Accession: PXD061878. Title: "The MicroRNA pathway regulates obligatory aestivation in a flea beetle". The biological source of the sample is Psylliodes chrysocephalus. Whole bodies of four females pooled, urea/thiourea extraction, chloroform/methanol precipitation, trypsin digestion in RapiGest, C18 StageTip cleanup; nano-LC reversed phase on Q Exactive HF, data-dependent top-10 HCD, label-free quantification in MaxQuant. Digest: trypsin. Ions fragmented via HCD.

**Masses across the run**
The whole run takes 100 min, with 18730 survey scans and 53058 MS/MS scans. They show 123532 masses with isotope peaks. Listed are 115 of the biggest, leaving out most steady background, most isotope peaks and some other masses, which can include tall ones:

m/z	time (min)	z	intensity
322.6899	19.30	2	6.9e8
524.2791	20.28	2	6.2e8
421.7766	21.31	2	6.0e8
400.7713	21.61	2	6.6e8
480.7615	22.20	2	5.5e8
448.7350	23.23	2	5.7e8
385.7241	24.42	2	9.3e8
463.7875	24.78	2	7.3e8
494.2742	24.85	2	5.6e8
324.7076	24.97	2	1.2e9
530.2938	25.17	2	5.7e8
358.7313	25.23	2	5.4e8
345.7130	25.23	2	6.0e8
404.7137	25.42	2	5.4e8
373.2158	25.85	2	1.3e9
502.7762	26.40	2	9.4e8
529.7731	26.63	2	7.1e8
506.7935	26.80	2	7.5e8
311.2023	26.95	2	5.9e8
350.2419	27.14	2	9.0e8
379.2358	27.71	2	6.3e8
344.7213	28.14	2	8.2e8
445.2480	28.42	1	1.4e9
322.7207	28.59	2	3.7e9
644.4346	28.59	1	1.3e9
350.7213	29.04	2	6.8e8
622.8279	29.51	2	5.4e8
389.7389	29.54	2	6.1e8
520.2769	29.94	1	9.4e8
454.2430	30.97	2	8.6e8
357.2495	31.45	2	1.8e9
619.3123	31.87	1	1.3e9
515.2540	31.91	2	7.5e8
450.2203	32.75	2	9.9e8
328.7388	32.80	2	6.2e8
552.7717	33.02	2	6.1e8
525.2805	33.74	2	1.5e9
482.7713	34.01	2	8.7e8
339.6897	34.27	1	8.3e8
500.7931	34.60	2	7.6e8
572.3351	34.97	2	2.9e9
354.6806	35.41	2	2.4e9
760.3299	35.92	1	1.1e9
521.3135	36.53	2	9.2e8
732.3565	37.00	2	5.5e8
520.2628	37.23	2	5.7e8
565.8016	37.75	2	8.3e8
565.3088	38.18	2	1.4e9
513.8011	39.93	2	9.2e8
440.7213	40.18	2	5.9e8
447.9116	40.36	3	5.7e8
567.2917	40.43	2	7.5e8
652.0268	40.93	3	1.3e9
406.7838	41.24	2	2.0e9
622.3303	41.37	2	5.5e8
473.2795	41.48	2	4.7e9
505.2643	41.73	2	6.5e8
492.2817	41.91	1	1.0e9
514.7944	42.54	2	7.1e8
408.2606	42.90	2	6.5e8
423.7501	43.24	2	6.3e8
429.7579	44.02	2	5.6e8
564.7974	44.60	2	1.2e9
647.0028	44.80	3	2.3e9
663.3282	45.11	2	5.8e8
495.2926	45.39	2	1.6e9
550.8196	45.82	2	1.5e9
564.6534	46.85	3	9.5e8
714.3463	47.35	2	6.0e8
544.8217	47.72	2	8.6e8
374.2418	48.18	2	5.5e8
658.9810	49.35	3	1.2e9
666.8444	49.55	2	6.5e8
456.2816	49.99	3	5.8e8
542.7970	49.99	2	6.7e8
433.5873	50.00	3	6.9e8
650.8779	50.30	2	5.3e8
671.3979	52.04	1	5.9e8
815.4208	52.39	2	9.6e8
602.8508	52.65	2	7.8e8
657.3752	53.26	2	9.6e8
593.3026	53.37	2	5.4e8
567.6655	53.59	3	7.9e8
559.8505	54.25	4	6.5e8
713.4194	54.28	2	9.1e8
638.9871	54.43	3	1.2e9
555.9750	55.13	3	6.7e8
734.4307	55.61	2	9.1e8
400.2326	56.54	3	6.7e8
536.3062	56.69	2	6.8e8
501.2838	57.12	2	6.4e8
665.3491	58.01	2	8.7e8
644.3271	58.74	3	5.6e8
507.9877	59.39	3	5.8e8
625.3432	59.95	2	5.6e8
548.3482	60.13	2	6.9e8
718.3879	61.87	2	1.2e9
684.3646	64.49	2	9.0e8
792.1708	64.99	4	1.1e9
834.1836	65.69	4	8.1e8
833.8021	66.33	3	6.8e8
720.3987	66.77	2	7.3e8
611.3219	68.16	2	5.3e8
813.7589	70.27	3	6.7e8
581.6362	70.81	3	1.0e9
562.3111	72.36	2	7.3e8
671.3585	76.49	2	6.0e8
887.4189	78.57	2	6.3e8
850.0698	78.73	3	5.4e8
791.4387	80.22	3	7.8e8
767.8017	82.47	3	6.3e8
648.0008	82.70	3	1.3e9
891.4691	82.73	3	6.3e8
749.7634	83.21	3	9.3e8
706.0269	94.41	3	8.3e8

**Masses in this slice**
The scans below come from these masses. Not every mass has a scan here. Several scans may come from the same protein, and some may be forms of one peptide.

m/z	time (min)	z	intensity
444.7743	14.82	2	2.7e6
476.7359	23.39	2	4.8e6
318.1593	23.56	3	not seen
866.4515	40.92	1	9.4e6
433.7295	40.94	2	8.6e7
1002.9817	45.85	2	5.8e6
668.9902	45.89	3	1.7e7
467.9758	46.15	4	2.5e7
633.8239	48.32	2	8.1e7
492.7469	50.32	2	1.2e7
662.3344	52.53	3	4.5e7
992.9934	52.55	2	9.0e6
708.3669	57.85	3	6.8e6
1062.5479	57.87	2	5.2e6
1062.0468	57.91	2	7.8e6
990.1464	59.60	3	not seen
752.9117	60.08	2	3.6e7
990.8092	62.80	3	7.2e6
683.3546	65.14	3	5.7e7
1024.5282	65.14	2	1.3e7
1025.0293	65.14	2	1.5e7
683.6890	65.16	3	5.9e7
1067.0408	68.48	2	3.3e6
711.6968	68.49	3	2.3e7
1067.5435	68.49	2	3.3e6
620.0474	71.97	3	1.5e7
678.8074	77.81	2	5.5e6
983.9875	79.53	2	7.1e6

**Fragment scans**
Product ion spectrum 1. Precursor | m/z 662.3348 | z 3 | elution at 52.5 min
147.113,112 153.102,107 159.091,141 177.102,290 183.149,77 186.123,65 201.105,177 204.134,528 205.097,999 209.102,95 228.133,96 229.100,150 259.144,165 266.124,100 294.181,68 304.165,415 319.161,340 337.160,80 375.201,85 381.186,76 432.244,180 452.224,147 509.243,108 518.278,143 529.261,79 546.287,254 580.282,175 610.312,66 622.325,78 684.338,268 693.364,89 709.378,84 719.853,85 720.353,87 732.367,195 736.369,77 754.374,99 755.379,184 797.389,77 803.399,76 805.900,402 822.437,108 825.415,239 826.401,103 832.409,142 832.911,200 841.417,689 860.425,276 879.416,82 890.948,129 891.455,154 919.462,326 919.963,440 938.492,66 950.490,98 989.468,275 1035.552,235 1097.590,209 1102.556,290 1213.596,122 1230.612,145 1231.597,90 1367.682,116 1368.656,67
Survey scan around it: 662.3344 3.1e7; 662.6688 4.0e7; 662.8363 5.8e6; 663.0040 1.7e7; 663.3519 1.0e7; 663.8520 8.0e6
Peak assignments:
205.097  b2
841.417  y16^2+
204.134  y2
919.963  y18^2+ isotope
304.165  b3
805.900  y15^2+
319.161  y3
919.462  y18^2+
177.102  a2
1102.556  y10
860.425  y8
989.468  y9
684.338  y12^2+
546.287  y5
832.911  y16-NH3^2+
732.367  y6
755.379  b8
432.244  y4
891.455  y17^2+ isotope
1230.612  y11
832.409  y16-H2O^2+
159.091  imm. W
890.948  y17^2+
147.113  y1
266.124  internal HQ
228.133  internal NL
209.102  internal AH
720.353  b14^2+
375.201  b4
719.853  y13^2+
337.160  internal AHQ
529.261  y5-NH3
797.389  y15-NH3^2+
381.186  internal TAAH
803.399  y7
186.123  y2-H2O
Match: FGVATAAHQIEGAWNLDGK
Estimated confidence: 99%
Source protein: beta-glucosidase (PSYICH_LOCUS11115, A0A9P0CY18)

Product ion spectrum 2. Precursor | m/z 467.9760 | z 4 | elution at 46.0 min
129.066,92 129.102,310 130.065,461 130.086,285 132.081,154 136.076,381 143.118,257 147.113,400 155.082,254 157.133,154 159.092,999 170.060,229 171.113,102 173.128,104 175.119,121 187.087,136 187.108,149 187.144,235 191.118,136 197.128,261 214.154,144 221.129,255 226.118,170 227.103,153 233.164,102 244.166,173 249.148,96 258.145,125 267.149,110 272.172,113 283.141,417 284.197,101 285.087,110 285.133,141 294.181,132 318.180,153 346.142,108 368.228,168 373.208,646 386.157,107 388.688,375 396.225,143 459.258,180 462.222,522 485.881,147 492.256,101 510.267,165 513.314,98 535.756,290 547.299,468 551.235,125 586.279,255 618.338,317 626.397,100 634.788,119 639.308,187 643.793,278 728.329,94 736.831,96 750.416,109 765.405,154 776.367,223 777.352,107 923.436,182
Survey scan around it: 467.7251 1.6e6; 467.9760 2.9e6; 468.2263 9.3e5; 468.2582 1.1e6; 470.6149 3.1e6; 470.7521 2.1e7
Peak assignments:
159.092  imm. W
373.208  y3
462.222  y7^2+
283.141  b3
147.113  y1
388.688  y6^2+
129.102  y1-H2O
535.756  y8^2+
130.086  y1-NH3
643.793  y10^2+
586.279  y9^2+
155.082  b2
776.367  y6
639.308  y5
923.436  y7
226.118  internal PQ
368.228  a4
510.267  y4
227.103  internal PE
187.108  y3^2+
396.225  b4
285.133  internal FH
258.145  y2-H2O
551.235  internal FHEH
634.788  y10-H2O^2+
492.256  y4-H2O
736.831  y11^2+
Match: GPQIWDTFFHEHPEK with an M+1 precursor
Estimated confidence: 99%
Source protein: beta-glucosidase (PSYICH_LOCUS11115, A0A9P0CY18)

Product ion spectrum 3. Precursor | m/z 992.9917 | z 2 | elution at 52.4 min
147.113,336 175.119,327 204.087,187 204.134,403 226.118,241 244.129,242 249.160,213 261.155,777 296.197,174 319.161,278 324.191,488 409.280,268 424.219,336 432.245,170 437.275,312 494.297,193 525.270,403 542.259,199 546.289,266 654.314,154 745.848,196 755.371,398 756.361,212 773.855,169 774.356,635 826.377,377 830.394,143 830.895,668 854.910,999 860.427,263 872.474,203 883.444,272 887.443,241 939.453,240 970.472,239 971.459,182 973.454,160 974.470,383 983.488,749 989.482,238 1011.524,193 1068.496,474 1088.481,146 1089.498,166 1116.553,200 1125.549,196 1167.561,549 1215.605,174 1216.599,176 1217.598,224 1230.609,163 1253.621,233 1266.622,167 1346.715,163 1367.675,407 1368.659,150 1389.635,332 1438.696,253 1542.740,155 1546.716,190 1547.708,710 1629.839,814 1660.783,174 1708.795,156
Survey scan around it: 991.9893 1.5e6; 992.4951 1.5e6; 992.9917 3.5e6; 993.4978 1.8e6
The same neutral mass as scan 1, in a different charge state and at about the same time. The peaks in common include scan 1's y1, y2, y3, y4, y5, y8, y9 and y11.
Peak assignments:
1367.675  y12
204.134  y2
147.113  y1
319.161  y3
883.444  b9
546.289  y5
860.427  y8
1438.696  y13
244.129  internal ATA
226.118  internal ATA-H2O
989.482  y9
1253.621  b13
971.459  y9-H2O
432.245  y4
1230.609  y11
Match: FGVATAAHQIEGAWNLDGK
Estimated confidence: 90%
Source protein: beta-glucosidase (PSYICH_LOCUS11115, A0A9P0CY18)

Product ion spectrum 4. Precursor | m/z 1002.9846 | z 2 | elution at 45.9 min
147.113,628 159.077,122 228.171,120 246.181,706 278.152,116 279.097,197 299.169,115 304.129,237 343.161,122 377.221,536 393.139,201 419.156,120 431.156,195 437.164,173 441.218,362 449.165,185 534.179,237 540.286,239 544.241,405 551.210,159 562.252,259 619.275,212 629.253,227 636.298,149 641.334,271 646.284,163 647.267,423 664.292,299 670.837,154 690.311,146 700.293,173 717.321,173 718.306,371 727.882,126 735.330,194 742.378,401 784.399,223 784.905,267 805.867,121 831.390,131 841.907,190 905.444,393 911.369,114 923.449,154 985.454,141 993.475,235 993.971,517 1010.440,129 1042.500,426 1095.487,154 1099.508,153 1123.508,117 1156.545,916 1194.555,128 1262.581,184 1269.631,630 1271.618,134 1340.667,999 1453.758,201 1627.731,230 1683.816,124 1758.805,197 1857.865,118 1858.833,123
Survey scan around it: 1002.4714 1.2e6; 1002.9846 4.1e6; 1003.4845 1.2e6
Peak assignments:
1340.667  y11
1156.545  y9
246.181  y2
1269.631  y10
147.113  y1
377.221  y3
993.971  precursor-NH3^2+
1042.500  y8
647.267  b6-NH3
742.378  y6
905.444  y7
718.306  b7-NH3
664.292  b6
641.334  y5
784.905  y13^2+ isotope
540.286  y4
534.179  b5-NH3
304.129  b3-H2O
993.475  precursor-H2O^2+
1627.731  b14
784.399  y13^2+
393.139  internal YDN
1453.758  y12
279.097  internal YD
735.330  b7
841.907  y14^2+
1262.581  b11
717.321  b7-H2O
437.164  b4
646.284  b6-H2O
551.210  b5
670.837  y11^2+
923.449  y15^2+
1099.508  b10
636.298  a6
831.390  b8-NH3
159.077  b2
343.161  internal DNL
805.867  b14-NH3^2+
228.171  y2-H2O
419.156  b4-H2O
1857.865  b16
299.169  internal NLA
Match: GTYDNLAINHYTTYMVK with an M+1 precursor
Estimated confidence: 99%
Source protein: beta-glucosidase (PSYICH_LOCUS11115, A0A9P0CY18)

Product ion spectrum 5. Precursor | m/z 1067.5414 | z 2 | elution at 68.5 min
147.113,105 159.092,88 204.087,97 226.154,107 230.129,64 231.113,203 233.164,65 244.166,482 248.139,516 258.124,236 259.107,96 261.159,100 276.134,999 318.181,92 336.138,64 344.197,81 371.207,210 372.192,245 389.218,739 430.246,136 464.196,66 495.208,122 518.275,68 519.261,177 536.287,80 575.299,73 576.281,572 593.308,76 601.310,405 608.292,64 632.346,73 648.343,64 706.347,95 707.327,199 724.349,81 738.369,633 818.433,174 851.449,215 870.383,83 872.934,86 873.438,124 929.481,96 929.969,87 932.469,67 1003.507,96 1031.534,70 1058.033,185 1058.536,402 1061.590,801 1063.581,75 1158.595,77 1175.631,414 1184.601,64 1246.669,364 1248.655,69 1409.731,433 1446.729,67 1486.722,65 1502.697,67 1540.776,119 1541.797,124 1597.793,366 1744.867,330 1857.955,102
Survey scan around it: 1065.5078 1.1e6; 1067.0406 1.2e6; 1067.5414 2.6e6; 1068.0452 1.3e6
Peak assignments:
276.134  b2
1061.590  y9
389.218  b3
738.369  y6
576.281  b5-NH3
248.139  a2
244.166  y2
1409.731  y12
1175.631  y10
601.310  y5
1058.536  precursor-NH3^2+
1597.793  y14
1246.669  y11
1744.867  y15
372.192  b3-NH3
258.124  b2-H2O
851.449  y7
371.207  b3-H2O
707.327  b6-NH3
1058.033  precursor-H2O^2+
519.261  b4-NH3
430.246  y3
873.438  y15^2+ isotope
495.208  internal HGNW
1540.776  y13
226.154  y2-H2O
147.113  y1
1857.955  y16
261.159  internal FI
259.107  b2-NH3
929.481  y16^2+
318.181  internal IFG
159.092  imm. W
872.934  y15^2+
870.383  b7-NH3
724.349  b6
536.287  b4
593.308  b5
575.299  b5-H2O
518.275  b4-H2O
233.164  internal FI-CO
336.138  internal FGM
Match: QFIFGMYANPIIHGNWPK with an M+1 precursor
Estimated confidence: 99%
Source protein: beta-glucosidase (PSYICH_LOCUS11115, A0A9P0CY18)

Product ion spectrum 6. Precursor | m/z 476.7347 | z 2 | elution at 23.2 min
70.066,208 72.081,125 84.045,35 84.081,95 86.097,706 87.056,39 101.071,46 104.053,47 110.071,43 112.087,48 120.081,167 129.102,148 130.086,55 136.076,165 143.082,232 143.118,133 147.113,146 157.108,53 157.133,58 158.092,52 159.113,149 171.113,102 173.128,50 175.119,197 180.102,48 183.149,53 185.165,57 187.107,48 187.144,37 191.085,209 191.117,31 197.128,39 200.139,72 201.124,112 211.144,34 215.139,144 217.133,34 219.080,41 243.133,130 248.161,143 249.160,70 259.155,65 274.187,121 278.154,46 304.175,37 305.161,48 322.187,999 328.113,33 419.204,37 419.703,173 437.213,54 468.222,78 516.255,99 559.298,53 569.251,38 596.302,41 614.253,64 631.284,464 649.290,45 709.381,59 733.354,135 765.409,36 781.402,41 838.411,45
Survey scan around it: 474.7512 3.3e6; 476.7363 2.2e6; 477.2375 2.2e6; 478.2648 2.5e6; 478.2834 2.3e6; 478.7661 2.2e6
Peak assignments:
322.187  y2
631.284  b5
70.066  imm. P
175.119  y1
120.081  imm. F
516.255  b4
468.222  precursor-NH3^2+
614.253  b5-NH3
437.213  y3
157.108  y1-H2O
158.092  y1-NH3
305.161  y2-NH3
112.087  imm. R-NH3
649.290  y5
304.175  b2
419.204  y3-H2O
328.113  internal PDD
Match: RFPDDFR
Estimated confidence: 95%
Source protein: beta-glucosidase (PSYICH_LOCUS11115, A0A9P0CY18)

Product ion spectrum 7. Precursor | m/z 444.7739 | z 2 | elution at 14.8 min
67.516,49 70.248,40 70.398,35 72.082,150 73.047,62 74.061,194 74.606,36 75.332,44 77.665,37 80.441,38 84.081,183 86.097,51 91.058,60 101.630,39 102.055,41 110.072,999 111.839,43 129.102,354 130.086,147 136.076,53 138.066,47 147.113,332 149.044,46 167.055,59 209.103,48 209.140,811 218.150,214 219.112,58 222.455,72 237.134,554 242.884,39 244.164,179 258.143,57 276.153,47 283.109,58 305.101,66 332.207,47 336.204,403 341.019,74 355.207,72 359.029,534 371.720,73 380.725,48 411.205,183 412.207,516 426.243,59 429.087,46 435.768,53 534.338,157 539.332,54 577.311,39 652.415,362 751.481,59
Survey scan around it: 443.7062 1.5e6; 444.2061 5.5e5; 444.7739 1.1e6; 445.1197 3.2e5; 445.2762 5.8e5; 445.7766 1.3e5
Peak assignments:
110.072  imm. H
209.140  a2
237.134  b2
336.204  b6^2+
652.415  y6
129.102  y1-H2O
147.113  y1
218.150  y2
84.081  imm. K-NH3
534.338  b5
72.082  imm. V
130.086  y1-NH3
371.720  b7^2+
355.207  y3
751.481  y7
426.243  y4
539.332  y5
435.768  precursor-H2O^2+
86.097  imm. L/I
209.103  internal AH
332.207  b3-H2O
Match: HVLLAHAK
Estimated confidence: 99%
Source protein: beta-glucosidase (PSYICH_LOCUS11115, A0A9P0CY18)

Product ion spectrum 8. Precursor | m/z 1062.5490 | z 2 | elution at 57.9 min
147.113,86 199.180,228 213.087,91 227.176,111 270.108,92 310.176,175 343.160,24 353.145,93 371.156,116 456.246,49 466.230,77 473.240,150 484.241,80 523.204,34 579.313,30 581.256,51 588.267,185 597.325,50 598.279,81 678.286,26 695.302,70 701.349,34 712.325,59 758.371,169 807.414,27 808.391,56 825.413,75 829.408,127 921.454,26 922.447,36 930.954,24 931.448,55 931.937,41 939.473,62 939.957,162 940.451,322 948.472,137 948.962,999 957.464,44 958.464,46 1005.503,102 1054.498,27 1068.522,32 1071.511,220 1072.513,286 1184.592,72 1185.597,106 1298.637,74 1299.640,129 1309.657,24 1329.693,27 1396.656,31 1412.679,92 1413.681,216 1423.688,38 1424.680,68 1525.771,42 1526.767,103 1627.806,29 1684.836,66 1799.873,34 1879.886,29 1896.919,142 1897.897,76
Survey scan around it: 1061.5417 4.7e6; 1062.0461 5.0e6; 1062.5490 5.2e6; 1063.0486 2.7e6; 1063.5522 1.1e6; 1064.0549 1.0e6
Peak assignments:
948.962  y17^2+
940.451  y8-NH3
1072.513  y9 isotope
199.180  a2
1071.511  y9
1413.681  y12
588.267  y4
310.176  y2
758.371  y6
939.957  y17-H2O^2+
473.240  y3
1896.919  y17
1299.640  y11 isotope
829.408  y7
371.156  internal PDGT
227.176  b2
1185.597  y10 isotope
1526.767  y13
1005.503  y18^2+
270.108  internal PDG
213.087  internal PD
147.113  y1
484.241  internal PDGTL
1298.637  y11
1184.592  y10
1684.836  y15
939.473  b9
597.325  b6
456.246  internal LN[Deamidated]NI
958.464  y8 isotope
957.464  y8
922.447  b9-NH3
701.349  y5
1396.656  y12-NH3
579.313  b6-H2O
1879.886  y17-NH3
1627.806  y14
1054.498  y9-NH3
807.414  b8-H2O
921.454  b9-H2O
343.160  internal LN[Deamidated]N
Match: ILPDGTLN[Deamidated]NINQAGIDYYK with an M+1 precursor
Estimated confidence: 55%
Other candidates: ILPDGTLNN[Deamidated]INQAGIDYYK with an M+1 precursor (confidence 35%)
Source protein: beta-glucosidase (PSYICH_LOCUS11115, A0A9P0CY18)

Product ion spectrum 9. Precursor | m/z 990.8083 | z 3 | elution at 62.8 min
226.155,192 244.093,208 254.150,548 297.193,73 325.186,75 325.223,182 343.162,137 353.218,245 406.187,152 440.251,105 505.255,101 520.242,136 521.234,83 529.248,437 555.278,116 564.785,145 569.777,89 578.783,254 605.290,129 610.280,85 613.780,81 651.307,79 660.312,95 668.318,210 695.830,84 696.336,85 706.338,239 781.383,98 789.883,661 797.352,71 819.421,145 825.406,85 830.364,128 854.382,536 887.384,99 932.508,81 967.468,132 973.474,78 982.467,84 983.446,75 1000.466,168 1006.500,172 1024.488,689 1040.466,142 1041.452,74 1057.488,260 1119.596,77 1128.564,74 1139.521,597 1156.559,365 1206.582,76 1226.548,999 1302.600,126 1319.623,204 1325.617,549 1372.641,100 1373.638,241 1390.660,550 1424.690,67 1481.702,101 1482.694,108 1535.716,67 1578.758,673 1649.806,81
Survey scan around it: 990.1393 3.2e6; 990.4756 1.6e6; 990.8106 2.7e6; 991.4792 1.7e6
Peak assignments:
1226.548  y11
1024.488  y9
1578.758  y15
789.883  y15^2+
1139.521  y10
1390.660  b13
1325.617  y12
254.150  internal PGV
854.382  y7
529.248  b10^2+
1156.559  b11
1057.488  b10
578.783  b11^2+
353.218  internal PGVV
1373.638  b13-NH3
668.318  y5
1319.623  b12
1000.466  b9
406.187  y3
1040.466  b10-NH3
343.162  internal N[Deamidated]GIG
520.242  b10-H2O^2+
967.468  y8
830.364  b7
1302.600  b12-NH3
555.278  internal PGVVSN[Deamidated]
1482.694  y14 isotope
440.251  internal PGVVS
505.255  y4
1481.702  y14
1372.641  b13-H2O
887.384  b8
660.312  b12^2+
569.777  b11-H2O^2+
825.406  y16^2+
610.280  b5
696.336  b13^2+ isotope
695.830  b13^2+
521.234  b4-H2O
1649.806  y16
613.780  y11^2+
651.307  b12-H2O^2+
1206.582  y24-H2O^2+
983.446  b9-NH3
325.186  internal APGV
1128.564  a11
1424.690  y13
Match: QIC[Carbamidomethyl]HAGYGLGVYAPGVVSN[Deamidated]GIGEYVC[Carbamidomethyl]AR with an M+2 precursor
Estimated confidence: 90%
Source protein: beta-glucosidase (PSYICH_LOCUS11115, A0A9P0CY18)

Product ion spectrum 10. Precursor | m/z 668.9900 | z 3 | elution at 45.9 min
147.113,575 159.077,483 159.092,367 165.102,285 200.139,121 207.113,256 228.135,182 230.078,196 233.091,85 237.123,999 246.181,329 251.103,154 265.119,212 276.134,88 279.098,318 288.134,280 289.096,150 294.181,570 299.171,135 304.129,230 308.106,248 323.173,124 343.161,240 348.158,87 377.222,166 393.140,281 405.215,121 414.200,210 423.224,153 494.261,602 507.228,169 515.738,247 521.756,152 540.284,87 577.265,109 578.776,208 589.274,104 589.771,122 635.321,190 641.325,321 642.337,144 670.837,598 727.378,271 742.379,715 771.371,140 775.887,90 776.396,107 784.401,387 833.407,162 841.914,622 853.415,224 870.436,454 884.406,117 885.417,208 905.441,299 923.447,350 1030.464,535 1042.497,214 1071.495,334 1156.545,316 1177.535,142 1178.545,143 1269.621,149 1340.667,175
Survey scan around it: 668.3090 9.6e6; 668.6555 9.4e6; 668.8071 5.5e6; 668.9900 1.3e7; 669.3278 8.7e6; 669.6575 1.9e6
Peak assignments:
237.123  internal TY-CO
742.379  y6
841.914  y14^2+
670.837  y11^2+
147.113  y1
159.077  b2
784.401  y13^2+
923.447  y15^2+
246.181  y2
279.098  internal YD
1156.545  y9
905.441  y7
393.140  internal YDN
727.378  y12^2+
343.161  internal DNL
304.129  b3-H2O
1042.497  y8
265.119  internal TY
414.200  internal DNLA
578.776  y9^2+
230.078  internal DN
635.321  y10^2+
228.135  internal NL
1340.667  y11
377.222  y3
833.407  y14-NH3^2+
251.103  internal YD-CO
521.756  y8^2+
1269.621  y10
299.171  internal NLA
200.139  internal NL-CO
775.887  y13-NH3^2+
540.284  y4
Match: GTYDNLAINHYTTYMVK with an M+1 precursor
Estimated confidence: 99%
Source protein: beta-glucosidase (PSYICH_LOCUS11115, A0A9P0CY18)

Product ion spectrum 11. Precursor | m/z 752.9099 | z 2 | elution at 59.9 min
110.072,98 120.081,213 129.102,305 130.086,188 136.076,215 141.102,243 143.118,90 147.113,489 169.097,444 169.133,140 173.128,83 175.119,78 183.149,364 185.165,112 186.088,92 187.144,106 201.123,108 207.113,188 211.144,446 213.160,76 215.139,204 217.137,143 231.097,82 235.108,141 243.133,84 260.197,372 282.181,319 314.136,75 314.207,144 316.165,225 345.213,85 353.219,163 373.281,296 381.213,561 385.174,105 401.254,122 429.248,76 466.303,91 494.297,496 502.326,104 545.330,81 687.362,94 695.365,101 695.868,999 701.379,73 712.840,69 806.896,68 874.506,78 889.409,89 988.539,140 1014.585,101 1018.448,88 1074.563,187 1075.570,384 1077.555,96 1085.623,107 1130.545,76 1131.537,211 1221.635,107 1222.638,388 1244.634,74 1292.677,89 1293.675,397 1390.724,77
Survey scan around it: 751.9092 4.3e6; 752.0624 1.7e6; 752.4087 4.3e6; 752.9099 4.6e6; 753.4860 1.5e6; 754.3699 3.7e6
Peak assignments:
695.868  y12^2+ isotope
147.113  y1
211.144  b2
1293.675  y11 isotope
1222.638  y10 isotope
1075.570  y9 isotope
260.197  y2
183.149  a2
282.181  b3
129.102  y1-H2O
373.281  y3
316.165  internal PAF
120.081  imm. F
130.086  y1-NH3
1074.563  y9
401.254  a4
1221.635  y10
502.326  y4
695.365  y12^2+
1292.677  y11
1130.545  b10
429.248  b4
Match: LPAFSNEEIELIK with an M+2 precursor
Estimated confidence: 99%
Source protein: beta-glucosidase (PSYICH_LOCUS11115, A0A9P0CY18)

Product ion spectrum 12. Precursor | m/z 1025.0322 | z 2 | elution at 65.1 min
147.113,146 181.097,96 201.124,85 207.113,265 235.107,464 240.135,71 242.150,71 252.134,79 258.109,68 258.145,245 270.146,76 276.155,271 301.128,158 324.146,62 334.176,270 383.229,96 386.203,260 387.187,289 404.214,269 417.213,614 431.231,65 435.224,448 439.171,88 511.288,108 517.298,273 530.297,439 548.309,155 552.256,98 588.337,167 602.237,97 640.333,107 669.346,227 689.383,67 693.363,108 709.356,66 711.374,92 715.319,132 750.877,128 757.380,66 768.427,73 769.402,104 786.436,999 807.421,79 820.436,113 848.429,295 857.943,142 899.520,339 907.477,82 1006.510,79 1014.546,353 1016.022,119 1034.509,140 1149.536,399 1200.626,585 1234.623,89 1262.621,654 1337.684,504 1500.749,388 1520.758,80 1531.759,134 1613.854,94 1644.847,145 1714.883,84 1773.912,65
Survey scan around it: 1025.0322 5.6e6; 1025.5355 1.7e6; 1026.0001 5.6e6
Peak assignments:
786.436  y7
1262.621  b10
417.213  b4-H2O
1200.626  y10
1337.684  y11
235.107  b2
435.224  b4
530.297  b5-H2O
1149.536  b9
1500.749  y12
1014.546  y9
899.520  y8
848.429  b7
387.187  y3-NH3
517.298  y4
276.155  y2
334.176  b3
404.214  y3
207.113  a2
386.203  y3-H2O
258.145  y2-H2O
669.346  y11^2+
588.337  y5
301.128  internal YH
548.309  b5
147.113  y1
1644.847  b14
857.943  y14^2+
1034.509  b8
1531.759  b13
750.877  y12^2+
1016.022  precursor-NH3^2+
820.436  a7
511.288  internal PTALQ
693.363  b6-H2O
640.333  internal PTALQE
769.402  y7-NH3
552.256  internal HWDI
602.237  internal YHWD
383.229  internal IPTA
711.374  b6
1234.623  a10
439.171  internal HWD
201.124  internal VT
1714.883  y14
907.477  y15^2+
252.134  internal PTA-H2O
807.421  y13^2+
1006.510  a8
270.146  internal PTA
768.427  y7-H2O
242.150  internal LQ
258.109  internal QE
689.383  y6
757.380  b13-H2O^2+
324.146  internal HW
Match: SFVTIYHWDIPTALQEK with an M+1 precursor
Estimated confidence: 99%
Source protein: beta-glucosidase (PSYICH_LOCUS11115, A0A9P0CY18)

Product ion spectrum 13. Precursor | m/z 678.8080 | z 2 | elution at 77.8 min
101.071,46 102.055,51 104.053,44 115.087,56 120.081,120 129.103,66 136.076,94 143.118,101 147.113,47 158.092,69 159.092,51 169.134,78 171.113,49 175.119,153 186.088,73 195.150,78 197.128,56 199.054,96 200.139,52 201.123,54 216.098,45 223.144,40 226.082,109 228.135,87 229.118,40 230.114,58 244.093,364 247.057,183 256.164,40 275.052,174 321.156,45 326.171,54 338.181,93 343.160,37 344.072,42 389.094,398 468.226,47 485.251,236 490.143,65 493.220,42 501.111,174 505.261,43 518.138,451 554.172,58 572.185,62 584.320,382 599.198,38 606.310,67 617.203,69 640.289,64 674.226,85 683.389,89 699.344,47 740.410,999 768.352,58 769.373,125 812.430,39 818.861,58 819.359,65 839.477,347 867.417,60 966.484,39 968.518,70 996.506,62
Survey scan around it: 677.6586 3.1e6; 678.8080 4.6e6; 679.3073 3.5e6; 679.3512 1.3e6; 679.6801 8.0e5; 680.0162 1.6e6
Peak assignments:
740.410  y6
518.138  b4
389.094  b3
584.320  y4
244.093  internal NE
839.477  y7
485.251  y3
247.057  a2
501.111  b4-NH3
275.052  b2
175.119  y1
120.081  imm. F
226.082  internal NE-H2O
136.076  imm. Y
338.181  y2
683.389  y5
674.226  b6
968.518  y8
617.203  b5
158.092  y1-NH3
490.143  a4
201.123  internal EV-CO
102.055  imm. E
468.226  y3-NH3
321.156  y2-NH3
216.098  internal NE-CO
104.053  imm. M
229.118  internal EV
256.164  internal VGV
599.198  b5-H2O
343.160  internal NEV
Match: C[Pyro-carbamidomethyl]MNEVGVVFYR
Estimated confidence: 75%
Source protein: beta-glucosidase (PSYICH_LOCUS11115, A0A9P0CY18), if the peptide is right

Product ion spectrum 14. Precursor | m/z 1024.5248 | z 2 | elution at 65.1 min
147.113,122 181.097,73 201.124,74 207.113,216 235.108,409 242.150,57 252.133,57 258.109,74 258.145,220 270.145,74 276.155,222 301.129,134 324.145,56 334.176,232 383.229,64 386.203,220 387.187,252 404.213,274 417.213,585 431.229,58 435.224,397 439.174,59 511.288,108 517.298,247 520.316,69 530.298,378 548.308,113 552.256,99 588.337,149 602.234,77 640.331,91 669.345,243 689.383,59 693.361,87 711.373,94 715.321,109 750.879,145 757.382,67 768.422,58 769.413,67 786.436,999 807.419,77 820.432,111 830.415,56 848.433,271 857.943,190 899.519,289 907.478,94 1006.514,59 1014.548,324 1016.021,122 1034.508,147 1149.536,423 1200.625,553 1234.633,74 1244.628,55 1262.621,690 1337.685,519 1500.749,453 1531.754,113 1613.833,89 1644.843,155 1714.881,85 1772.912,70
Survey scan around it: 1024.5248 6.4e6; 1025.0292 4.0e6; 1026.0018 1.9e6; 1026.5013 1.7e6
Peak assignments:
786.436  y7
1262.621  b10
417.213  b4-H2O
1200.625  y10
1337.685  y11
1500.749  y12
1149.536  b9
235.108  b2
435.224  b4
530.298  b5-H2O
1014.548  y9
899.519  y8
404.213  y3
848.433  b7
387.187  y3-NH3
517.298  y4
669.345  y11^2+
334.176  b3
276.155  y2
258.145  y2-H2O
386.203  y3-H2O
207.113  a2
857.943  y14^2+
1644.843  b14
588.337  y5
1034.508  b8
750.879  y12^2+
301.129  internal YH
147.113  y1
1016.021  precursor-NH3^2+
548.308  b5
1531.754  b13
820.432  a7
511.288  internal PTALQ
552.256  internal HWDI
711.373  b6
907.478  y15^2+
640.331  internal PTALQE
1613.833  y13
693.361  b6-H2O
1714.881  y14
807.419  y13^2+
602.234  internal YHWD
201.124  internal VT
258.109  internal QE
270.145  internal PTA
1234.633  a10
1772.912  b15
520.316  a5
757.382  b13-H2O^2+
769.413  y7-NH3
383.229  internal IPTA
689.383  y6
439.174  internal HWD
1006.514  a8
768.422  y7-H2O
252.133  internal PTA-H2O
242.150  internal LQ
324.145  internal HW
830.415  b7-H2O
Match: SFVTIYHWDIPTALQEK
Estimated confidence: 99%
Source protein: beta-glucosidase (PSYICH_LOCUS11115, A0A9P0CY18)

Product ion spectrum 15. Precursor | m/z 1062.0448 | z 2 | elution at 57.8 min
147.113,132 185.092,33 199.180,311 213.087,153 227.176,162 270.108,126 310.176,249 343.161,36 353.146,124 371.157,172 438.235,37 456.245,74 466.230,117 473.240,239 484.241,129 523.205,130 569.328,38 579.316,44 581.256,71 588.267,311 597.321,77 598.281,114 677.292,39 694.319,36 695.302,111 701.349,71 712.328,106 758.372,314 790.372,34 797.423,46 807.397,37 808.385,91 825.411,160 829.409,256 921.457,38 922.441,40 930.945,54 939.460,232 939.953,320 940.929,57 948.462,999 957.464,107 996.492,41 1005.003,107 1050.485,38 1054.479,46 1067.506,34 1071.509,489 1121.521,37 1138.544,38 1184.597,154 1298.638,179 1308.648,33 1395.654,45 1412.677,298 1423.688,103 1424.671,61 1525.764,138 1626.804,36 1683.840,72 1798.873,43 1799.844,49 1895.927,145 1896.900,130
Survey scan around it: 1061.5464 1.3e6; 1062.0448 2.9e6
Peak assignments:
948.462  y17^2+
1071.509  y9
939.953  y17-NH3^2+
758.372  y6
588.267  y4
199.180  a2
1412.677  y12
829.409  y7
310.176  y2
473.240  y3
939.460  y8-H2O
1298.638  y11
371.157  internal PDGT
227.176  b2
1184.597  y10
213.087  internal PD
1895.927  y17
1525.764  y13
147.113  y1
484.241  internal PDGTL
270.108  internal PDG
598.281  internal PDGTLN
1005.003  y18^2+
957.464  y8
597.321  b6
1683.840  y15
701.349  y5
1054.479  y9-NH3
1395.654  y12-NH3
579.316  b6-H2O
1798.873  y16
996.492  y18-NH3^2+
569.328  a6
1626.804  y14
185.092  internal PD-CO
Match: ILPDGTLNNINQAGIDYYK with an M+1 precursor
Estimated confidence: 99%
Source protein: beta-glucosidase (PSYICH_LOCUS11115, A0A9P0CY18)

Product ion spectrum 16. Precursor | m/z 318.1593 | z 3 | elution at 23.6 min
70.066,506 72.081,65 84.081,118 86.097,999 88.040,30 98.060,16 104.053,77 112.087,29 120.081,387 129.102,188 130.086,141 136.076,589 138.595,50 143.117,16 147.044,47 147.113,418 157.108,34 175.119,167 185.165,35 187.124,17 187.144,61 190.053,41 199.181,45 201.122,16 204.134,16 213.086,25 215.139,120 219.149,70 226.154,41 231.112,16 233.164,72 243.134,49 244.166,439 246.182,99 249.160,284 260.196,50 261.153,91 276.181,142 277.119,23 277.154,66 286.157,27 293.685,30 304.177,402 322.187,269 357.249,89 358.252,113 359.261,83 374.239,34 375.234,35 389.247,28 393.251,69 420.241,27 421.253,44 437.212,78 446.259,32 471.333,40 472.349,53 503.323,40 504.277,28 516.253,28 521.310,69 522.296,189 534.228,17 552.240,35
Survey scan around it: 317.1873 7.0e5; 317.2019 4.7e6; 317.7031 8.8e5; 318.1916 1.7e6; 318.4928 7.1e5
The same neutral mass as scan 6, at another charge and at about the same time. Recurring here: that scan's b2, b4, y1, y2 and y3.
Peak assignments:
70.066  imm. P
304.177  b2
120.081  imm. F
322.187  y2
175.119  y1
276.181  a2
437.212  y3
552.240  y4
157.108  y1-H2O
88.040  imm. D
112.087  imm. R-NH3
516.253  b4
534.228  y4-H2O
Match: RFPDDFR
Estimated confidence: 99%
Source protein: beta-glucosidase (PSYICH_LOCUS11115, A0A9P0CY18)

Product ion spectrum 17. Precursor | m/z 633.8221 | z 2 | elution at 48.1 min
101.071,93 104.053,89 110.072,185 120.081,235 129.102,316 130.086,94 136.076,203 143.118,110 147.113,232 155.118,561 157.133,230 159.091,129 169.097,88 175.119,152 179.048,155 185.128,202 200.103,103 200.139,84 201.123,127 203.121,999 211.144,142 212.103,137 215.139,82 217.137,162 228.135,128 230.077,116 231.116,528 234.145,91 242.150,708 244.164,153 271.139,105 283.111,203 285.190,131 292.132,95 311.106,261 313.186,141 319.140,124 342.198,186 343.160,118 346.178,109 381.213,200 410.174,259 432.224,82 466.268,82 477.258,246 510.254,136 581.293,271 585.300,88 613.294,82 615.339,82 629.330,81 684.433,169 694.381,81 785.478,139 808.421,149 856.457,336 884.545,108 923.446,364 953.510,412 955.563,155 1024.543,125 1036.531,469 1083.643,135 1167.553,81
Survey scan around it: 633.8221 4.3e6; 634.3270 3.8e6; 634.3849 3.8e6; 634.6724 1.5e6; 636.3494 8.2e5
Peak assignments:
203.121  a2
231.116  b2
1036.531  y9
923.446  y8
129.102  y1-H2O
581.293  y5
120.081  imm. F
147.113  y1
381.213  y3
808.421  y7
510.254  y4
343.160  internal IDN
130.086  y1-NH3
234.145  y2
104.053  imm. M
694.381  y6
Match: VMIDNIAEFSK
Estimated confidence: 99%
Source protein: beta-glucosidase (PSYICH_LOCUS11115, A0A9P0CY18)
Apparently also in the isolation window: IAGAAVTPIVDLK [z=2] - b2 185.128, b3 242.150, b4 313.186, y6 684.433, y7 785.478, y8 884.545, y11 1083.643

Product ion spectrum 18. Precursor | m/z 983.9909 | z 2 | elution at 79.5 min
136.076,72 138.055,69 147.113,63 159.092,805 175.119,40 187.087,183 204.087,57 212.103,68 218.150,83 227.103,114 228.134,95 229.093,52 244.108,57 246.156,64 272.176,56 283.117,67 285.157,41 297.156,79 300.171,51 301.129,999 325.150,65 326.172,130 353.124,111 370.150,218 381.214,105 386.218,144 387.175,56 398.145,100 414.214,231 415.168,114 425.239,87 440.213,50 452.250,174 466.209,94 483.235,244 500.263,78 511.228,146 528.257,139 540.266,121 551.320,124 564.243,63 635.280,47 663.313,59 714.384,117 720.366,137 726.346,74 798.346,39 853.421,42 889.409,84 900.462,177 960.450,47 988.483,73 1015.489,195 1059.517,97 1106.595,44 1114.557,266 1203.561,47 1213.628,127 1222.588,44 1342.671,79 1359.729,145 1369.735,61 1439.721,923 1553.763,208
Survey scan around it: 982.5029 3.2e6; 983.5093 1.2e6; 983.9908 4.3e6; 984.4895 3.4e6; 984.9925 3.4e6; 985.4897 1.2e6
Peak assignments:
301.129  b3
1439.721  y12
159.092  imm. W
1114.557  y9
414.214  b4
1553.763  y13
1015.489  y8
900.462  y7
452.250  y4
511.228  b5-NH3
386.218  a4
528.257  b5
720.366  y12^2+
326.172  internal PEV
1213.628  y10
551.320  y5
540.266  internal PEVVD
714.384  y6
227.103  internal PE
381.214  y3
228.134  internal LN
425.239  internal PEVV
218.150  y2
1342.671  y11
500.263  a5
726.346  internal PEVVDW
136.076  imm. Y
212.103  internal NP
283.117  b3-H2O
564.243  internal VDWY
147.113  y1
244.108  internal GW
272.176  internal WL-CO
300.171  internal WL
440.213  internal NPEV
853.421  b8
Match: GGWLNPEVVDWYVAYAK
Estimated confidence: 99%
Source protein: beta-glucosidase (PSYICH_LOCUS11115, A0A9P0CY18)

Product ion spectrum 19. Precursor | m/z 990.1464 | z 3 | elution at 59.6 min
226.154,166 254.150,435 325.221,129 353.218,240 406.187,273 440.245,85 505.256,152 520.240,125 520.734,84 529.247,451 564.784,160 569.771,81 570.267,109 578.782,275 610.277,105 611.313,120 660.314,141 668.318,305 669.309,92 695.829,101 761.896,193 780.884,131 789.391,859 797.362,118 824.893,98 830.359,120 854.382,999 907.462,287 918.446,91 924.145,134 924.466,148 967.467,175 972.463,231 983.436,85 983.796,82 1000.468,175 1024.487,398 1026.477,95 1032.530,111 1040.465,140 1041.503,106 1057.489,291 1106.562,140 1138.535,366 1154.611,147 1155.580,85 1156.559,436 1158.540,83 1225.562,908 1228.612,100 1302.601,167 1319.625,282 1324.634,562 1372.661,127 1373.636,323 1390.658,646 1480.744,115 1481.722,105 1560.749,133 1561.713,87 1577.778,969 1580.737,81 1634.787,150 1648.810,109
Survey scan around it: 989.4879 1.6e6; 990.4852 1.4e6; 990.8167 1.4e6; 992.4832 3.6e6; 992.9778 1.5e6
Peak assignments:
854.382  y7
1577.778  y15
1225.562  y11
789.391  y15^2+
1390.658  b13
1324.634  y12
529.247  b10^2+
1156.559  b11
254.150  internal PGV
1024.487  y9
1138.535  y10
1373.636  b13-NH3
668.318  y5
1057.489  b10
1319.625  b12
578.782  b11^2+
406.187  y3
353.218  internal PGVV
967.467  y8
1000.468  b9
1302.601  b12-NH3
505.256  y4
660.314  b12^2+
1040.465  b10-NH3
1560.749  y15-NH3
780.884  y15-NH3^2+
520.240  b10-H2O^2+
830.359  b7
797.362  y6
570.267  b11-NH3^2+
1648.810  y16
610.277  b5
695.829  b13^2+
983.436  b9-NH3
520.734  b10-NH3^2+
569.771  y10^2+
Match: QIC[Carbamidomethyl]HAGYGLGVYAPGVVSNGIGEYVC[Carbamidomethyl]AR with an M+1 precursor
Estimated confidence: 99%
Source protein: beta-glucosidase (PSYICH_LOCUS11115, A0A9P0CY18)

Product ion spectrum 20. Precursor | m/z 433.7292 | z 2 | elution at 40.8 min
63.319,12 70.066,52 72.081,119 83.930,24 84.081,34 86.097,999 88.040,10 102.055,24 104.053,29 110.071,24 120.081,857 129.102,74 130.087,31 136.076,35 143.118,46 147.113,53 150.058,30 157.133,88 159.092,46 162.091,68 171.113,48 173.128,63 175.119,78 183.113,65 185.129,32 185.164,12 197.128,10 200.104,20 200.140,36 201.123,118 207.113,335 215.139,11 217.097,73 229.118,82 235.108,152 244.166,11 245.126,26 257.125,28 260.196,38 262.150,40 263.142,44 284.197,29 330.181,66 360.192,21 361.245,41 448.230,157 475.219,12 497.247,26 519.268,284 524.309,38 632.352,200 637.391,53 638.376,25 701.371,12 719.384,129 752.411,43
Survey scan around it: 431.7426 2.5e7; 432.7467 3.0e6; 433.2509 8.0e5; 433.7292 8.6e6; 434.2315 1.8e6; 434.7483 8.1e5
Peak assignments:
86.097  imm. L/I
120.081  imm. F
207.113  a2
519.268  y4
632.352  y5
448.230  y3
235.108  b2
719.384  y6
201.123  internal SL
157.133  internal LA-CO
175.119  y1
217.097  b2-H2O
330.181  b3-H2O
183.113  internal SL-H2O
173.128  internal SL-CO
159.092  imm. W
262.150  y2
185.129  internal LA
245.126  y2-NH3
360.192  y6^2+
701.371  y6-H2O
Match: FSLAWSR
Estimated confidence: 99%
Source protein: beta-glucosidase (PSYICH_LOCUS11115, A0A9P0CY18)

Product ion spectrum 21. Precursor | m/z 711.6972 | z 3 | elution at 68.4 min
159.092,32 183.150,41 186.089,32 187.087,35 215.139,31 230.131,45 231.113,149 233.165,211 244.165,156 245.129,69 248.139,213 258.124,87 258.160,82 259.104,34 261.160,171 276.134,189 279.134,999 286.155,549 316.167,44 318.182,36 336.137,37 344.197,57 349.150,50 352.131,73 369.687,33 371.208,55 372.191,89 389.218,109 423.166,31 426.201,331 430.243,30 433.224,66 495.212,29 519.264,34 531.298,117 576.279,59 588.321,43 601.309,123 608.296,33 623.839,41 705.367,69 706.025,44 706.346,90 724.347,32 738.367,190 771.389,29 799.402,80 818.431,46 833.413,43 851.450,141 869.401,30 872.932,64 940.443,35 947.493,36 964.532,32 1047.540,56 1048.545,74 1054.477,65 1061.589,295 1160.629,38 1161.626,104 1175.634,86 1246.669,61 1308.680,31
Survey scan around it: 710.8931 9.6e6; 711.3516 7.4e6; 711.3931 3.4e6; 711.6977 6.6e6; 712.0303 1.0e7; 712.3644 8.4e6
Peak assignments:
1061.589  y9
248.139  a2
233.165  internal FI-CO
738.367  y6
276.134  b2
261.160  internal FI
244.165  y2
851.450  y7
601.309  y5
531.298  y9^2+
389.218  b3
372.191  b3-NH3
258.124  b2-H2O
1175.634  y10
799.402  y14^2+
352.131  internal GMY
705.367  y12^2+
1054.477  b9-H2O
872.932  y15^2+
1246.669  y11
576.279  b5-NH3
371.208  b3-H2O
349.150  internal YAN
706.025  precursor-NH3^3+
588.321  y10^2+
623.839  y11^2+
336.137  internal FGM
318.182  internal IFG
940.443  b8-H2O
519.264  b4-NH3
369.687  y6^2+
964.532  y8
186.089  internal AN
159.092  imm. W
724.347  b6
423.166  internal GMYA
869.401  b7-H2O
430.243  y3
495.212  internal HGNW
Match: QFIFGMYANPIIHGNWPK
Estimated confidence: 99%
Source protein: beta-glucosidase (PSYICH_LOCUS11115, A0A9P0CY18)

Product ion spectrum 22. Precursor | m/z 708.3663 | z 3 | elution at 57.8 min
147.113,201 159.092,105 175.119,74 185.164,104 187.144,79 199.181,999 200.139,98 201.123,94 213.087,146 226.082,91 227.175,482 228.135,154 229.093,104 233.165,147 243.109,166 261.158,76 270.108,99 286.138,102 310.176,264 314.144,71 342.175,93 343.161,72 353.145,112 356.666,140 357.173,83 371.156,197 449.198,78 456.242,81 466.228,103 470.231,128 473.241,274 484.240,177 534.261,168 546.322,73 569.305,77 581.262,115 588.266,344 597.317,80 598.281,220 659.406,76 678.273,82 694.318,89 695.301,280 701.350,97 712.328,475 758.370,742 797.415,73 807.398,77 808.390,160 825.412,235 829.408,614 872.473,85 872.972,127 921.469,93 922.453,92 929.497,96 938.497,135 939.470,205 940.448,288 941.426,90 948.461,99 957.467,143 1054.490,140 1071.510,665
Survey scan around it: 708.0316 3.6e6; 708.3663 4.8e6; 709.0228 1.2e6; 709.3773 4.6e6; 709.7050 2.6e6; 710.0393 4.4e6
Peak assignments:
199.181  a2
758.370  y6
1071.510  y9
829.408  y7
227.175  b2
588.266  y4
940.448  y8-NH3
473.241  y3
310.176  y2
598.281  internal PDGTLN
147.113  y1
371.156  internal PDGT
484.240  internal PDGTL
243.109  internal NQ
228.135  internal LN
213.087  internal PD
957.467  y8
1054.490  y9-NH3
938.497  b9
470.231  y8-H2O^2+
229.093  internal NN
286.138  internal GID
948.461  y17^2+
270.108  internal PDG
200.139  internal LN-CO
701.350  y5
921.469  b9-NH3
342.175  y5-H2O^2+
314.144  internal NQA
Match: ILPDGTLNNINQAGIDYYK with an M+1 precursor
Estimated confidence: 99%
Source protein: beta-glucosidase (PSYICH_LOCUS11115, A0A9P0CY18)

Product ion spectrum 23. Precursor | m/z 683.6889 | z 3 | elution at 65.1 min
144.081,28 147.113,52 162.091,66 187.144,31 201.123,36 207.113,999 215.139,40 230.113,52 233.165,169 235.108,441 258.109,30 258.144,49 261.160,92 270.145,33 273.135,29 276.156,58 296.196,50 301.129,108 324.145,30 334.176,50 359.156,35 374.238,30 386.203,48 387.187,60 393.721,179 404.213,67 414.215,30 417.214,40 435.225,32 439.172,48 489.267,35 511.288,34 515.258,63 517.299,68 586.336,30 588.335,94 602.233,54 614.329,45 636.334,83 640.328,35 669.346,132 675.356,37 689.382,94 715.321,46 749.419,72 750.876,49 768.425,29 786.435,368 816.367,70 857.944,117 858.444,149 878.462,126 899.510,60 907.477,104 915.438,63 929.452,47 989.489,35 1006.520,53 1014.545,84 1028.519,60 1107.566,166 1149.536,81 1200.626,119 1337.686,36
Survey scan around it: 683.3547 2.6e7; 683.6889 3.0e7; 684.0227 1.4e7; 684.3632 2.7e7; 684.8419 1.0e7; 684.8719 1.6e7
Peak assignments:
207.113  a2
235.108  b2
786.435  y7
393.721  y7^2+
858.444  y14^2+ isotope
669.346  y11^2+
1200.626  y10
857.944  y14^2+
301.129  internal YH
907.477  y15^2+
689.382  y6
588.335  y5
1014.545  y9
1149.536  b9
517.299  y4
404.213  y3
515.258  internal TIYH
387.187  y3-NH3
276.156  y2
602.233  internal YHWD
230.113  internal QE-CO
147.113  y1
334.176  b3
750.876  y12^2+
258.144  y2-H2O
386.203  y3-H2O
439.172  internal HWD
417.214  b4-H2O
215.139  internal TI
201.123  internal VT
1337.686  y11
640.328  internal PTALQE
511.288  internal PTALQ
270.145  internal PTA
435.225  b4
187.144  internal TI-CO
414.215  internal IYH
324.145  internal HW
258.109  internal QE
768.425  y7-H2O
273.135  internal YH-CO
Match: SFVTIYHWDIPTALQEK with an M+1 precursor
Estimated confidence: 99%
Source protein: beta-glucosidase (PSYICH_LOCUS11115, A0A9P0CY18)

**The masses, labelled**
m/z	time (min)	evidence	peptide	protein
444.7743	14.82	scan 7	HVLLAHAK	beta-glucosidase (A0A9P0CY18)
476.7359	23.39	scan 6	RFPDDFR	beta-glucosidase (A0A9P0CY18)
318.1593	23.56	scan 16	RFPDDFR	beta-glucosidase (A0A9P0CY18)
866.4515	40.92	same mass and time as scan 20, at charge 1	FSLAWSR	beta-glucosidase (A0A9P0CY18)
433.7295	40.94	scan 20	FSLAWSR	beta-glucosidase (A0A9P0CY18)
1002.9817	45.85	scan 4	GTYDNLAINHYTTYMVK with an M+1 precursor	beta-glucosidase (A0A9P0CY18)
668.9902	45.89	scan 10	GTYDNLAINHYTTYMVK with an M+1 precursor	beta-glucosidase (A0A9P0CY18)
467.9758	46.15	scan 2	GPQIWDTFFHEHPEK with an M+1 precursor	beta-glucosidase (A0A9P0CY18)
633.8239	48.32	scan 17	VMIDNIAEFSK	beta-glucosidase (A0A9P0CY18)
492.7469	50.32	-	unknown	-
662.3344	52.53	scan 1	FGVATAAHQIEGAWNLDGK	beta-glucosidase (A0A9P0CY18)
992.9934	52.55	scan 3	FGVATAAHQIEGAWNLDGK	beta-glucosidase (A0A9P0CY18)
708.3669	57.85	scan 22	ILPDGTLNNINQAGIDYYK with an M+1 precursor	beta-glucosidase (A0A9P0CY18)
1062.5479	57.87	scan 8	ILPDGTLN[Deamidated]NINQAGIDYYK with an M+1 precursor (uncertain)	beta-glucosidase (A0A9P0CY18)
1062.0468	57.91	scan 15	ILPDGTLNNINQAGIDYYK with an M+1 precursor	beta-glucosidase (A0A9P0CY18)
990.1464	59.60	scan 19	QIC[Carbamidomethyl]HAGYGLGVYAPGVVSNGIGEYVC[Carbamidomethyl]AR with an M+1 precursor	beta-glucosidase (A0A9P0CY18)
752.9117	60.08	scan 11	LPAFSNEEIELIK with an M+2 precursor	beta-glucosidase (A0A9P0CY18)
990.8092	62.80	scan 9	QIC[Carbamidomethyl]HAGYGLGVYAPGVVSN[Deamidated]GIGEYVC[Carbamidomethyl]AR with an M+2 precursor	beta-glucosidase (A0A9P0CY18)
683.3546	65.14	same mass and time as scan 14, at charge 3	SFVTIYHWDIPTALQEK	beta-glucosidase (A0A9P0CY18)
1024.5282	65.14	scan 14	SFVTIYHWDIPTALQEK	beta-glucosidase (A0A9P0CY18)
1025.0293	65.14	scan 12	SFVTIYHWDIPTALQEK with an M+1 precursor	beta-glucosidase (A0A9P0CY18)
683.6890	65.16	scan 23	SFVTIYHWDIPTALQEK with an M+1 precursor	beta-glucosidase (A0A9P0CY18)
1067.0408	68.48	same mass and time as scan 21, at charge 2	QFIFGMYANPIIHGNWPK	beta-glucosidase (A0A9P0CY18)
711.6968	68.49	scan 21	QFIFGMYANPIIHGNWPK	beta-glucosidase (A0A9P0CY18)
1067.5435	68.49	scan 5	QFIFGMYANPIIHGNWPK with an M+1 precursor	beta-glucosidase (A0A9P0CY18)
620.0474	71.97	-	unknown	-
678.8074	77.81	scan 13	C[Pyro-carbamidomethyl]MNEVGVVFYR (uncertain)	beta-glucosidase (A0A9P0CY18), if the peptide is right
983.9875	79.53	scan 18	GGWLNPEVVDWYVAYAK	beta-glucosidase (A0A9P0CY18)

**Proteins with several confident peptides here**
- Scans 1, 2, 3, 4, 5, 6, 7, 8, 9, 10, 11, 12, 14, 15, 16, 17, 18, 19, 20, 21, 22 and 23: 13 peptides of beta-glucosidase (PSYICH_LOCUS11115, A0A9P0CY18). These scans cover residues 33-73, 107-132, 145-178, 199-234, 278-306 and 315-344 of its 500 residues. Scan 13 may belong here too.